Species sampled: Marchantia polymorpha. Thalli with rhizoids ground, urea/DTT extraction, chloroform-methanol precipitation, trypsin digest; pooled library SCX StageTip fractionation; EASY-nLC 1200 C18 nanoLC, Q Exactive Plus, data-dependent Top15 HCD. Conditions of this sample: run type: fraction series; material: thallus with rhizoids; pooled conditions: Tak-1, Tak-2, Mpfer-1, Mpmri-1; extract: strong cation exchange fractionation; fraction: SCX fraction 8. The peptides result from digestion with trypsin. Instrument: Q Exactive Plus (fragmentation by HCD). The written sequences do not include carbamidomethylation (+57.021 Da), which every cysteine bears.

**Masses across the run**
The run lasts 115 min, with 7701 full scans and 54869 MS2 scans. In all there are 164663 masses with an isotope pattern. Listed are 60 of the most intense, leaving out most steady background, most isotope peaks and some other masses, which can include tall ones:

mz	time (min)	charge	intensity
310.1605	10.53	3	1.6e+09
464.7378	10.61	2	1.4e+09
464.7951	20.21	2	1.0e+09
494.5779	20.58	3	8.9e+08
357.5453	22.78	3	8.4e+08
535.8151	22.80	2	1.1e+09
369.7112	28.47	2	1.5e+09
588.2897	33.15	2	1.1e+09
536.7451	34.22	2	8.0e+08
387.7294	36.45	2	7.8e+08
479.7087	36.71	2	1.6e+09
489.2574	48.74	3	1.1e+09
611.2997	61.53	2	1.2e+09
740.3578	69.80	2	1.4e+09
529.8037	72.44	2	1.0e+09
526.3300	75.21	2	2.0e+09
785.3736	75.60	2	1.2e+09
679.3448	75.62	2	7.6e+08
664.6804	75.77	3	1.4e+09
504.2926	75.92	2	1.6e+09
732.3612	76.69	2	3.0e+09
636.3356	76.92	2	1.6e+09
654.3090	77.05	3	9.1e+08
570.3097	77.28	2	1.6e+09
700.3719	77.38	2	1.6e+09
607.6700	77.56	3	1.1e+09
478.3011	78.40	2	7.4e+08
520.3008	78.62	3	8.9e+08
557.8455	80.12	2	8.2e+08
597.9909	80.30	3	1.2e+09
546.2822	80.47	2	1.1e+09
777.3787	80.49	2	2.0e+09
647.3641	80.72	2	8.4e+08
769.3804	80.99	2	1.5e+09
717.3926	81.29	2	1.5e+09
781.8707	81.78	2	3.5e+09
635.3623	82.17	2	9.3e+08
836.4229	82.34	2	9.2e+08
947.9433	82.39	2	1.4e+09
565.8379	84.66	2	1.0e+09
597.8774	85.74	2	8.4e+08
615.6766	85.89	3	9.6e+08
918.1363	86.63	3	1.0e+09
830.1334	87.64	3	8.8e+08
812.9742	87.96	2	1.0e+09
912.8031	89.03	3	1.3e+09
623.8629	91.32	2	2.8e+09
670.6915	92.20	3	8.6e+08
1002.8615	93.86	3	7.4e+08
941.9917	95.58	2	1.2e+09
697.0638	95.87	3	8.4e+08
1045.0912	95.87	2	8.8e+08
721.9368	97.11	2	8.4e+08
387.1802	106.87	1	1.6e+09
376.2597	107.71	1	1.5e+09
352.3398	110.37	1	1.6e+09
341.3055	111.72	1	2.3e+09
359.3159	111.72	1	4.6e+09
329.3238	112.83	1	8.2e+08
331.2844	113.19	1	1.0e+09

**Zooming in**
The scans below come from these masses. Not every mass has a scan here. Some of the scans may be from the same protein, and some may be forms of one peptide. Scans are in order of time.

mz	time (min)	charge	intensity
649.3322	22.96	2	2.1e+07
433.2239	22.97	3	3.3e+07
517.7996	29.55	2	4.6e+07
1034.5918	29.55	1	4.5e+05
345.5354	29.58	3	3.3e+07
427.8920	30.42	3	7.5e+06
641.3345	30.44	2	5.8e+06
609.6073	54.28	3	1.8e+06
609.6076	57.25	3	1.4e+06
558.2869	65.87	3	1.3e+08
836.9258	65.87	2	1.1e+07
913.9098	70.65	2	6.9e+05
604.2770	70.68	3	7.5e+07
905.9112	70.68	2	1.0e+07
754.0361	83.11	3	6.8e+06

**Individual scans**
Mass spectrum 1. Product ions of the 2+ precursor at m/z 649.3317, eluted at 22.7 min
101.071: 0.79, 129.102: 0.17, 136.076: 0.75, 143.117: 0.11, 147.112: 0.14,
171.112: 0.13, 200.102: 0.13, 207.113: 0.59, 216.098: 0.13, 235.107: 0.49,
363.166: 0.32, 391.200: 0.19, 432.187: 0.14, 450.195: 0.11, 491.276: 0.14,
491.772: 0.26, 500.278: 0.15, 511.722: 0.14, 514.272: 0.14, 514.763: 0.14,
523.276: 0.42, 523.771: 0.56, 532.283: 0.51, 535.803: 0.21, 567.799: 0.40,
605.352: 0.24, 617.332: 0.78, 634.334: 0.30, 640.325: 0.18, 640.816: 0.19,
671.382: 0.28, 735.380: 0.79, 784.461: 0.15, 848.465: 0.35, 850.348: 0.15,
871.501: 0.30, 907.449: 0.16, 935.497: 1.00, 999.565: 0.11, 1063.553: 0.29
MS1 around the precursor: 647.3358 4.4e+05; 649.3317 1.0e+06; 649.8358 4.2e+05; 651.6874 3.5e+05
Rank 1: YAQSLTSRPM(ox)K (0.99)
From: 5-methyltetrahydropteroyltriglutamate--homocysteine S-methyltransferase (Mp_1g04570, A0AAF6ALH6)
Interpreted peaks: 101.07 immonium Q; 129.10 y1-18; 136.08 immonium Y; 147.11 y1; 200.10 AQ internal; 207.11 a2; 216.10 QS internal; 235.11 b2; 363.17 b3; 391.20 y3; 432.19 b4-18; 450.20 b4; 500.28 y9-64^2; 523.28 y9-18^2; 523.77 y9-17^2; 532.28 y9^2; 535.80 y10-64^2; 567.80 y10^2; 617.33 parent-64^2; 634.33 y5; 640.33 parent-18^2; 640.82 parent-17^2; 671.38 y6-64; 735.38 y6; 784.46 y7-64; 848.47 y7; 871.50 y8-64; 935.50 y8; 1063.55 y9

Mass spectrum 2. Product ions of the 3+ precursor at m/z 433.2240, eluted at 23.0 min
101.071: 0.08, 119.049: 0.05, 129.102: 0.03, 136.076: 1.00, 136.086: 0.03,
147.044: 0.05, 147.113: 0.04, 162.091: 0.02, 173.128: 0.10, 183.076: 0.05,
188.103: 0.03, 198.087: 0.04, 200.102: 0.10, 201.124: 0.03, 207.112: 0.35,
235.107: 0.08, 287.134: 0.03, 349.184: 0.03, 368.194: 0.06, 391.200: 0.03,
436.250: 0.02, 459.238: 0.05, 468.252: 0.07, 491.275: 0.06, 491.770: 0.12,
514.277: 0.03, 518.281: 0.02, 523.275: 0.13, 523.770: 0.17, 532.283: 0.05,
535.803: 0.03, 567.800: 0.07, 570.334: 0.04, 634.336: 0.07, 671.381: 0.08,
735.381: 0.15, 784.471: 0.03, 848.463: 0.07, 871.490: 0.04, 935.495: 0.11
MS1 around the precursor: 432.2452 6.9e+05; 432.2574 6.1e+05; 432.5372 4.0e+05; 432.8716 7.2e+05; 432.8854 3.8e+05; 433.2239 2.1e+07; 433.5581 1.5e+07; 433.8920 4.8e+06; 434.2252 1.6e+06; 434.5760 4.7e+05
The same neutral mass as scan 1, at another charge and at about the same time. The peaks in common include that scan's y1, y3, y5, y6, y7, y8, y9^2 and y10^2.
Rank 1: YAQSLTSRPM(ox)K (0.99)
From: 5-methyltetrahydropteroyltriglutamate--homocysteine S-methyltransferase (Mp_1g04570, A0AAF6ALH6)
Interpreted peaks: 101.07 immonium Q; 129.10 y1-18; 136.08 immonium Y; 147.11 y1; 173.13 SL-28 internal; 200.10 AQ internal; 201.12 SL internal; 207.11 a2; 235.11 b2; 287.13 AQS internal; 368.19 y6^2; 391.20 y3; 436.25 y8-64^2; 468.25 y8^2; 523.28 y9-18^2; 523.77 y9-17^2; 532.28 y9^2; 535.80 y10-64^2; 567.80 y10^2; 570.33 y5-64; 634.34 y5; 671.38 y6-64; 735.38 y6; 784.47 y7-64; 848.46 y7; 935.50 y8

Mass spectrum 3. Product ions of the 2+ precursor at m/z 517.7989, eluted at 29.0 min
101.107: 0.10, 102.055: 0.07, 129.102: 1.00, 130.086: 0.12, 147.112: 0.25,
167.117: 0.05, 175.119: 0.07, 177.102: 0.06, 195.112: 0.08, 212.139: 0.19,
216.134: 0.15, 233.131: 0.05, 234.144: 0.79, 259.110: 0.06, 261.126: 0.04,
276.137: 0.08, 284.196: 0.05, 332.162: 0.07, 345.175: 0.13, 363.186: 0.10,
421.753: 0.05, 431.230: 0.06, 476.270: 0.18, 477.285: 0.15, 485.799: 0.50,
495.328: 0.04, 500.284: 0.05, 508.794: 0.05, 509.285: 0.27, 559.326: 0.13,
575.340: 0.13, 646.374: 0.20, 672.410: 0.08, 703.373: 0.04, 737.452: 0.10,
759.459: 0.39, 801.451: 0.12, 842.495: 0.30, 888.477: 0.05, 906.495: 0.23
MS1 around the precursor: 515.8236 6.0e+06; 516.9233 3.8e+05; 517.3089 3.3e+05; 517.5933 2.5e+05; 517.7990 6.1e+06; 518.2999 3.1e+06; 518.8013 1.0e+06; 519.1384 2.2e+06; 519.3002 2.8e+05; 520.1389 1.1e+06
Rank 1: KM(ox)LAVLESK (0.99)
From: 5-methyltetrahydropteroyltriglutamate--homocysteine S-methyltransferase (Mp_1g04570, A0AAF6ALH6)
Interpreted peaks: 101.11 a1; 102.06 immonium E; 129.10 y1-18; 130.09 y1-17; 147.11 y1; 212.14 b2-64; 216.13 y2-18; 233.13 M(ox)L-28 internal; 234.14 y2; 259.11 b2-17; 261.13 M(ox)L internal; 276.14 b2; 284.20 LAV internal; 332.16 M(ox)LA internal; 345.18 y3-18; 363.19 y3; 431.23 M(ox)LAV internal; 476.27 y4; 485.80 parent-64^2; 495.33 b5-64; 508.79 parent-18^2; 509.29 parent-17^2; 559.33 b5; 575.34 y5; 646.37 y6; 672.41 b6; 737.45 b7-64; 759.46 y7; 801.45 b7; 842.50 y8-64; 888.48 b8; 906.50 y8

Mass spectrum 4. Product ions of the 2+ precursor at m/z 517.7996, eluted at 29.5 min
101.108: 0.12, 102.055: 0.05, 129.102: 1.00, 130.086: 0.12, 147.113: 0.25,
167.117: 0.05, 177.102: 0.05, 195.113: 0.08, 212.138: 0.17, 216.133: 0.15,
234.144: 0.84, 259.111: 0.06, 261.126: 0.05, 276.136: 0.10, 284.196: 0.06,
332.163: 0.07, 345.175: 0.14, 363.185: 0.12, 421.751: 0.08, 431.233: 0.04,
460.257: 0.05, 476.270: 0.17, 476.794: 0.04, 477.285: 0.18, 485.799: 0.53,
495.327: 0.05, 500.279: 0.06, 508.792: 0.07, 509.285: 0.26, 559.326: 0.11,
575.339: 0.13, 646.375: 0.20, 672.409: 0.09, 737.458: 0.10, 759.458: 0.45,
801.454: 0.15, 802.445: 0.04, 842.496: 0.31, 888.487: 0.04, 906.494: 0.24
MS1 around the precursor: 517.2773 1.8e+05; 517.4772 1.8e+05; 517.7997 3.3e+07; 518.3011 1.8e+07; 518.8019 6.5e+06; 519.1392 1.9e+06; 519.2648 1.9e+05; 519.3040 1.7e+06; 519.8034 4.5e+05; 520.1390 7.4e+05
The same precursor as scan 3. The peaks in common include scan 3's y1, y2, y3, y4, y5, y6, y7 and y8.
Rank 1: KM(ox)LAVLESK (0.99)
From: 5-methyltetrahydropteroyltriglutamate--homocysteine S-methyltransferase (Mp_1g04570, A0AAF6ALH6)
Interpreted peaks: 101.11 a1; 102.06 immonium E; 129.10 y1-18; 130.09 y1-17; 147.11 y1; 212.14 b2-64; 216.13 y2-18; 234.14 y2; 259.11 b2-17; 261.13 M(ox)L internal; 276.14 b2; 284.20 LAV internal; 332.16 M(ox)LA internal; 345.18 y3-18; 363.19 y3; 431.23 M(ox)LAV internal; 460.26 b4; 476.27 y4; 485.80 parent-64^2; 495.33 b5-64; 508.79 parent-18^2; 509.29 parent-17^2; 559.33 b5; 575.34 y5; 646.38 y6; 672.41 b6; 737.46 b7-64; 759.46 y7; 801.45 b7; 842.50 y8-64; 888.49 b8; 906.49 y8

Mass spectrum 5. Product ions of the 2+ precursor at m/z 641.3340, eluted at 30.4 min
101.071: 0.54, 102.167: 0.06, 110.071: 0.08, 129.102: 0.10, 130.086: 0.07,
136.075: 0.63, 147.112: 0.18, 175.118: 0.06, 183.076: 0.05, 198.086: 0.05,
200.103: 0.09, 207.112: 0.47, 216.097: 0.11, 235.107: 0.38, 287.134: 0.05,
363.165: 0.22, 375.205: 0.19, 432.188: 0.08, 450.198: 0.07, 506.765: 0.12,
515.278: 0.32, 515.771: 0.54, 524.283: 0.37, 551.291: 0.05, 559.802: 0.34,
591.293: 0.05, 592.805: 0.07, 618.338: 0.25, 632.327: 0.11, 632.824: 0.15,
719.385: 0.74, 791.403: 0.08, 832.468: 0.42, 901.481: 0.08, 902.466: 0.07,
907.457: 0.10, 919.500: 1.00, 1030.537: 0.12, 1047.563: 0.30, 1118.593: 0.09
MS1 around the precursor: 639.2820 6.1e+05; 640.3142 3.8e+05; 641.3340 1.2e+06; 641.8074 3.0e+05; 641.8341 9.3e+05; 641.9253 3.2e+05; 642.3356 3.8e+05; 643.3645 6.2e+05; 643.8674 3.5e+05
Against scan 1, this peptide measures about 16.00 Da lighter. Recurring here: scan 1's b2, b3, b4 and y1. Shifted by that mass: scan 1's y3 to 375.21, y5 to 618.34, y6 to 719.39, y7 to 832.47, y8 to 919.50.
Rank 1: YAQSLTSRPMK (0.99)
From: 5-methyltetrahydropteroyltriglutamate--homocysteine S-methyltransferase (Mp_1g04570, A0AAF6ALH6)
Interpreted peaks: 101.07 immonium Q; 129.10 y1-18; 130.09 y1-17; 136.08 immonium Y; 147.11 y1; 198.09 QS-18 internal; 200.10 AQ internal; 207.11 a2; 216.10 QS internal; 235.11 b2; 287.13 AQS internal; 363.17 b3; 375.21 y3; 432.19 b4-18; 450.20 b4; 515.28 y9-18^2; 515.77 y9-17^2; 524.28 y9^2; 551.29 y10-17^2; 559.80 y10^2; 618.34 y5; 632.33 parent-18^2; 632.82 parent-17^2; 719.39 y6; 832.47 y7; 902.47 y8-17; 907.46 b8; 919.50 y8; 1030.54 y9-17; 1047.56 y9; 1118.59 y10

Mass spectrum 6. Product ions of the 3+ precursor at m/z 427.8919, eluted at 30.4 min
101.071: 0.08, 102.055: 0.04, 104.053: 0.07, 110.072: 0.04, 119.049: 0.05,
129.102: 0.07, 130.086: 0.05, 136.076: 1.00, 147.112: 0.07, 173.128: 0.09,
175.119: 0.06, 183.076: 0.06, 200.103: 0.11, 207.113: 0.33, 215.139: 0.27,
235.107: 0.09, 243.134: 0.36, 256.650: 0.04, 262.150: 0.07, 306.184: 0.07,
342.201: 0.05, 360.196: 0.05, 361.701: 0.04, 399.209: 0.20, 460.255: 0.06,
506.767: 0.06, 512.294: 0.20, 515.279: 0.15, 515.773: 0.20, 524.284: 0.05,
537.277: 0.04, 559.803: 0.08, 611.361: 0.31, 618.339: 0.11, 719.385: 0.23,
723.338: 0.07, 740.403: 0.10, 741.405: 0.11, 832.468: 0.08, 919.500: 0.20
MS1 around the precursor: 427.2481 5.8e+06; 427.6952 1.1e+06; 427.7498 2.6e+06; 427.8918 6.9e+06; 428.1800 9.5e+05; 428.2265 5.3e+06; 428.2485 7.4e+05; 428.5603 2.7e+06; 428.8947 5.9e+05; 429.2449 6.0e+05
Same neutral mass as scan 5, in a different charge state and at about the same time. Shared peaks include scan 5's b2, y1, y5, y6, y7, y8, y9^2 and y10^2.
Rank 1: YAQSLTSRPMK (0.99)
From: 5-methyltetrahydropteroyltriglutamate--homocysteine S-methyltransferase (Mp_1g04570, A0AAF6ALH6)
Interpreted peaks: 101.07 immonium Q; 104.05 immonium M; 129.10 y1-18; 130.09 y1-17; 136.08 immonium Y; 147.11 y1; 200.10 AQ internal; 207.11 a2; 215.14 LT internal; 235.11 b2; 360.20 y6^2; 460.26 y8^2; 515.28 y9-18^2; 515.77 y9-17^2; 524.28 y9^2; 559.80 y10^2; 618.34 y5; 719.39 y6; 832.47 y7; 919.50 y8

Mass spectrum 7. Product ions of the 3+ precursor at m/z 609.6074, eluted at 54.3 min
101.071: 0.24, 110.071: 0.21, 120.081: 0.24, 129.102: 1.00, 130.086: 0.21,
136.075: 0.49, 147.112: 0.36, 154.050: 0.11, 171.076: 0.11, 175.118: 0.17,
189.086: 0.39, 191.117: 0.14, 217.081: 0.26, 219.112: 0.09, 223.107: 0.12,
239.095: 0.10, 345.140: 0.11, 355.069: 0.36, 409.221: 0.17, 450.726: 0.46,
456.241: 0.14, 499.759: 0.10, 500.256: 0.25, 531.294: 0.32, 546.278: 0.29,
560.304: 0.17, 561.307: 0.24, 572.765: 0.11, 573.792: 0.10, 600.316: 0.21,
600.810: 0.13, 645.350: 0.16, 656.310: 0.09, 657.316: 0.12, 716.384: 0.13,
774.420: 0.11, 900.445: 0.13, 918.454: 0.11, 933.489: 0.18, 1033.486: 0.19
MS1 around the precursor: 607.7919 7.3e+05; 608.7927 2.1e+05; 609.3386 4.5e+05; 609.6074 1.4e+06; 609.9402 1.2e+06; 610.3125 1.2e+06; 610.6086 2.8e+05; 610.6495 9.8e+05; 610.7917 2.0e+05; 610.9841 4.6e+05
Rank 1: SEQASYQDW(ox)AVHSFR (0.90)
From: 5-methyltetrahydropteroyltriglutamate--homocysteine S-methyltransferase (Mp_1g04570, A0AAF6ALH6)
Interpreted peaks: 101.07 immonium Q; 110.07 immonium H; 120.08 immonium F; 136.08 immonium Y; 175.12 y1; 189.09 a2; 217.08 b2; 345.14 b3; 409.22 y3; 450.73 y7-18^2; 546.28 y4; 572.77 y9-17^2; 645.35 y5; 716.38 y6; 900.45 y7-18; 918.45 y7; 1033.49 y8

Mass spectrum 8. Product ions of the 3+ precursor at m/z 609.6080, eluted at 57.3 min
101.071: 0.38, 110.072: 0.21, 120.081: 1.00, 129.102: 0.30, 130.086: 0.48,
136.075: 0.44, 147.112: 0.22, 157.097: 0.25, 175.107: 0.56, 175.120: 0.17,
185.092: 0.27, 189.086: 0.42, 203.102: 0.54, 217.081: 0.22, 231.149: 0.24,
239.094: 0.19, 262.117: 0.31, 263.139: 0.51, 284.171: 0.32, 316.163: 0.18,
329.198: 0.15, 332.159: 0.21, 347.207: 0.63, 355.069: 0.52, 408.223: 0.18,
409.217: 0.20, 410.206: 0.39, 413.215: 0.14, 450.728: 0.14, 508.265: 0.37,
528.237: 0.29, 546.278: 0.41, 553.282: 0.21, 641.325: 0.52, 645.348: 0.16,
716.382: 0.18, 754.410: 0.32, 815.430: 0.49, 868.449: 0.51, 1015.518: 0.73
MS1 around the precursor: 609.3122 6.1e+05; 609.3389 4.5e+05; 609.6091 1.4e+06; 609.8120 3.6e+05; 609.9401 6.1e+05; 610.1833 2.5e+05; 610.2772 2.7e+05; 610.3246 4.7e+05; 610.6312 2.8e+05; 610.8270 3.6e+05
Rank 1: SEQASYQDW(ox)AVHSFR (0.35)
From: 5-methyltetrahydropteroyltriglutamate--homocysteine S-methyltransferase (Mp_1g04570, A0AAF6ALH6), if the peptide is right
Interpreted peaks: 101.07 immonium Q; 110.07 immonium H; 120.08 immonium F; 136.08 immonium Y; 175.12 y1; 189.09 a2; 217.08 b2; 409.22 y3; 450.73 y7-18^2; 546.28 y4; 645.35 y5; 716.38 y6

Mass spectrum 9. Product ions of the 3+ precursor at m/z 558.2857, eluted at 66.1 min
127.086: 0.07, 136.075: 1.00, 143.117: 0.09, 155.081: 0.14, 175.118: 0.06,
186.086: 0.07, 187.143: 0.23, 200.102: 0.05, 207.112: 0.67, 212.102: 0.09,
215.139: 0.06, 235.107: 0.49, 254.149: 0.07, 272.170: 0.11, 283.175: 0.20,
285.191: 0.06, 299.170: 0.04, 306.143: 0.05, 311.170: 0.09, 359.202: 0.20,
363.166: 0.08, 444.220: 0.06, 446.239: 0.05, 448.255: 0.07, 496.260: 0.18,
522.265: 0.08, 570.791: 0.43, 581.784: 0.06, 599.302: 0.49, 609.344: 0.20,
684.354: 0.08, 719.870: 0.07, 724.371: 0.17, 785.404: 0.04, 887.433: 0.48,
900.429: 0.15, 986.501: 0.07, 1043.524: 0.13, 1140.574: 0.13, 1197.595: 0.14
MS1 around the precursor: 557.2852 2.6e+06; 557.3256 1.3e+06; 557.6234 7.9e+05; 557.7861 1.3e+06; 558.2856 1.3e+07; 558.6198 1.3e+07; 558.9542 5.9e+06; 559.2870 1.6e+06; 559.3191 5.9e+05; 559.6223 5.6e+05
Rank 1: YAAGIGPGVYDIHSPR (0.99)
From: 5-methyltetrahydropteroyltriglutamate--homocysteine S-methyltransferase (Mp_1g04570, A0AAF6ALH6)
Interpreted peaks: 127.09 GP-28 internal; 136.08 immonium Y; 155.08 GP internal; 175.12 y1; 200.10 AAG internal; 207.11 a2; 212.10 GPG internal; 235.11 b2; 254.15 PGV internal; 272.17 y2; 299.17 AGIG internal; 306.14 b3; 311.17 GPGV internal; 359.20 y3; 363.17 b4; 444.22 y7^2; 496.26 y4; 522.27 y9^2; 570.79 y10^2; 599.30 y11^2; 609.34 y5; 684.35 y13^2; 719.87 y14^2; 724.37 y6; 887.43 y7; 986.50 y8; 1043.52 y9; 1140.57 y10; 1197.60 y11

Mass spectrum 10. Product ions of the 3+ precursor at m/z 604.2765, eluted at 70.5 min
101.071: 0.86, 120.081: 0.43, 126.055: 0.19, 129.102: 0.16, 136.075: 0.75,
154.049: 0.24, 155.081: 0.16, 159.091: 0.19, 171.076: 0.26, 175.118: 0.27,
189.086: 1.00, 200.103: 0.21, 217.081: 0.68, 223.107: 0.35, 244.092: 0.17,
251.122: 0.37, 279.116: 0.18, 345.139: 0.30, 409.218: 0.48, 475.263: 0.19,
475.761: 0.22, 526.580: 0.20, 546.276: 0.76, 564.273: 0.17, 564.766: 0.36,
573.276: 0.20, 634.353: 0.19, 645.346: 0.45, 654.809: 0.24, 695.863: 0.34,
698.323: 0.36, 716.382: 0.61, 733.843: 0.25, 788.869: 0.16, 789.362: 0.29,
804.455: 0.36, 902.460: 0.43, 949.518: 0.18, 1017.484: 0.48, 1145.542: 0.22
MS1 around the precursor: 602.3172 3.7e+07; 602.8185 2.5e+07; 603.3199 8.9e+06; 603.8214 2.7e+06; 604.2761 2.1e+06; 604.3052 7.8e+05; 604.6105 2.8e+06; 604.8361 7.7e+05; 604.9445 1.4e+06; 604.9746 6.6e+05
Relative to scan 7, the neutral mass is about 15.99 Da lighter. The peaks in common include scan 7's b2, b3, y1, y3, y4, y5 and y6. Moved by the same mass: scan 7's y7 to 902.46, y8 to 1017.48.
Rank 1: SEQASYQDWAVHSFR (0.99)
From: 5-methyltetrahydropteroyltriglutamate--homocysteine S-methyltransferase (Mp_1g04570, A0AAF6ALH6)
Interpreted peaks: 101.07 immonium Q; 120.08 immonium F; 136.08 immonium Y; 159.09 immonium W; 175.12 y1; 189.09 a2; 200.10 QA internal; 217.08 b2; 244.09 QD internal; 345.14 b3; 409.22 y3; 546.28 y4; 564.27 y9-18^2; 564.77 y9-17^2; 573.28 y9^2; 645.35 y5; 654.81 y10^2; 698.32 y11^2; 716.38 y6; 733.84 y12^2; 788.87 y13-18^2; 789.36 y13-17^2; 902.46 y7; 1017.48 y8; 1145.54 y9

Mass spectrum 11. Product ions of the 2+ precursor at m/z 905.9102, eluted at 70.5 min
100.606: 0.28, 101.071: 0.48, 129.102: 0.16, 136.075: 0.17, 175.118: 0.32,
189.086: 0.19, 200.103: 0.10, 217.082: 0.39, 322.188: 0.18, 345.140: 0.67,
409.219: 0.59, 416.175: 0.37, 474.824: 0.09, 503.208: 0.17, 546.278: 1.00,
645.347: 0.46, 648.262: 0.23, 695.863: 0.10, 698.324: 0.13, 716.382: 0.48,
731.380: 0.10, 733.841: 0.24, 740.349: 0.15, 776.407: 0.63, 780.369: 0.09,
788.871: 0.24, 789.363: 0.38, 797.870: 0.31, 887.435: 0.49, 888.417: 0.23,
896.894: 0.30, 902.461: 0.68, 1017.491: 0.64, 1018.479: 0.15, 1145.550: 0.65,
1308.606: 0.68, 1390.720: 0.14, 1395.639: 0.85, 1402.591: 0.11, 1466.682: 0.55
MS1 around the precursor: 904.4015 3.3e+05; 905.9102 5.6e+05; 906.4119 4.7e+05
The same neutral mass as scan 10, at another charge and at about the same time. The peaks in common include that scan's y4, y5, y6, y7, y8, y9, y11^2 and y12^2.
Rank 1: SEQASYQDWAVHSFR (0.99)
From: 5-methyltetrahydropteroyltriglutamate--homocysteine S-methyltransferase (Mp_1g04570, A0AAF6ALH6)
Interpreted peaks: 101.07 immonium Q; 136.08 immonium Y; 175.12 y1; 189.09 a2; 200.10 QA internal; 217.08 b2; 322.19 y2; 345.14 b3; 409.22 y3; 416.18 b4; 503.21 b5; 546.28 y4; 645.35 y5; 648.26 b6-18; 698.32 y11^2; 716.38 y6; 733.84 y12^2; 788.87 y13-18^2; 789.36 y13-17^2; 797.87 y13^2; 896.89 parent-18^2; 902.46 y7; 1017.49 y8; 1145.55 y9; 1308.61 y10; 1395.64 y11; 1402.59 b12; 1466.68 y12

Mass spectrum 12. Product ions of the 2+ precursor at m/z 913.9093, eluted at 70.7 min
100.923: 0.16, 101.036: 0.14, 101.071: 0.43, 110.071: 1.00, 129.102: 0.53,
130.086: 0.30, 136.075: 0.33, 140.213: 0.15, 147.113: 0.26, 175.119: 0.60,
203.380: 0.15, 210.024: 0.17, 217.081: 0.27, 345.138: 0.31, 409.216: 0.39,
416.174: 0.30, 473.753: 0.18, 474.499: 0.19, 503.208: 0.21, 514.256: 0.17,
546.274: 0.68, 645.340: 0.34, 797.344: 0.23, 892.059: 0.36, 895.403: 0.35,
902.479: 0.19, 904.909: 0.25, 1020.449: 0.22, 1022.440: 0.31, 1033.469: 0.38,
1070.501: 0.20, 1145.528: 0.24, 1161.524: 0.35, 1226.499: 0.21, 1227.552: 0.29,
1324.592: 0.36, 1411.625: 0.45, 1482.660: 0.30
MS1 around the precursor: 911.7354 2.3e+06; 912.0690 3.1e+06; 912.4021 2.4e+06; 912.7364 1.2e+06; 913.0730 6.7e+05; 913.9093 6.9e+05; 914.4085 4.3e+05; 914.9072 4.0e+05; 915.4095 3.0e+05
The same neutral mass as scan 7, at another charge, but 16 min later. Shared peaks include that scan's b2, b3, y1, y3, y4, y5 and y8.
Rank 1: SEQASYQDW(ox)AVHSFR (0.70)
From: 5-methyltetrahydropteroyltriglutamate--homocysteine S-methyltransferase (Mp_1g04570, A0AAF6ALH6), if the peptide is right
Interpreted peaks: 101.07 immonium Q; 110.07 immonium H; 136.08 immonium Y; 175.12 y1; 217.08 b2; 345.14 b3; 409.22 y3; 416.17 b4; 503.21 b5; 546.27 y4; 645.34 y5; 797.34 y13-17^2; 904.91 parent-18^2; 1033.47 y8; 1161.52 y9; 1324.59 y10; 1411.63 y11; 1482.66 y12

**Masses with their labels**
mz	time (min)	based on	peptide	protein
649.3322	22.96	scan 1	YAQSLTSRPM(ox)K	5-methyltetrahydropteroyltriglutamate--homocysteine S-methyltransferase (A0AAF6ALH6)
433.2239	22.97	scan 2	YAQSLTSRPM(ox)K	5-methyltetrahydropteroyltriglutamate--homocysteine S-methyltransferase (A0AAF6ALH6)
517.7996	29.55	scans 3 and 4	KM(ox)LAVLESK	5-methyltetrahydropteroyltriglutamate--homocysteine S-methyltransferase (A0AAF6ALH6)
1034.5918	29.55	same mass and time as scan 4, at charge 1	KM(ox)LAVLESK	5-methyltetrahydropteroyltriglutamate--homocysteine S-methyltransferase (A0AAF6ALH6)
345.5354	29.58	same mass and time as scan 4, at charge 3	KM(ox)LAVLESK	5-methyltetrahydropteroyltriglutamate--homocysteine S-methyltransferase (A0AAF6ALH6)
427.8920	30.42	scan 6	YAQSLTSRPMK	5-methyltetrahydropteroyltriglutamate--homocysteine S-methyltransferase (A0AAF6ALH6)
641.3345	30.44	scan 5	YAQSLTSRPMK	5-methyltetrahydropteroyltriglutamate--homocysteine S-methyltransferase (A0AAF6ALH6)
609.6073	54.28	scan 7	SEQASYQDW(ox)AVHSFR	5-methyltetrahydropteroyltriglutamate--homocysteine S-methyltransferase (A0AAF6ALH6)
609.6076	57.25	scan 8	SEQASYQDW(ox)AVHSFR (only a guess)	5-methyltetrahydropteroyltriglutamate--homocysteine S-methyltransferase (A0AAF6ALH6), if the peptide is right
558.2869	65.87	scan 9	YAAGIGPGVYDIHSPR	5-methyltetrahydropteroyltriglutamate--homocysteine S-methyltransferase (A0AAF6ALH6)
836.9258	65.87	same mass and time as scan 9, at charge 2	YAAGIGPGVYDIHSPR	5-methyltetrahydropteroyltriglutamate--homocysteine S-methyltransferase (A0AAF6ALH6)
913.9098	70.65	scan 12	SEQASYQDW(ox)AVHSFR (uncertain)	5-methyltetrahydropteroyltriglutamate--homocysteine S-methyltransferase (A0AAF6ALH6), if the peptide is right
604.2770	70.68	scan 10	SEQASYQDWAVHSFR	5-methyltetrahydropteroyltriglutamate--homocysteine S-methyltransferase (A0AAF6ALH6)
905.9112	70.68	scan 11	SEQASYQDWAVHSFR	5-methyltetrahydropteroyltriglutamate--homocysteine S-methyltransferase (A0AAF6ALH6)
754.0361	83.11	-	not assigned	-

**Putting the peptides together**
- Scans 1, 2, 3, 4, 5, 6, 7, 9, 10 and 11: 4 peptides of 5-methyltetrahydropteroyltriglutamate--homocysteine S-methyltransferase (Mp_1g04570, A0AAF6ALH6). These scans cover residues 625-635, 698-712, 769-784 and 797-805 of its 845 residues. Scans 8 and 12 may belong here too.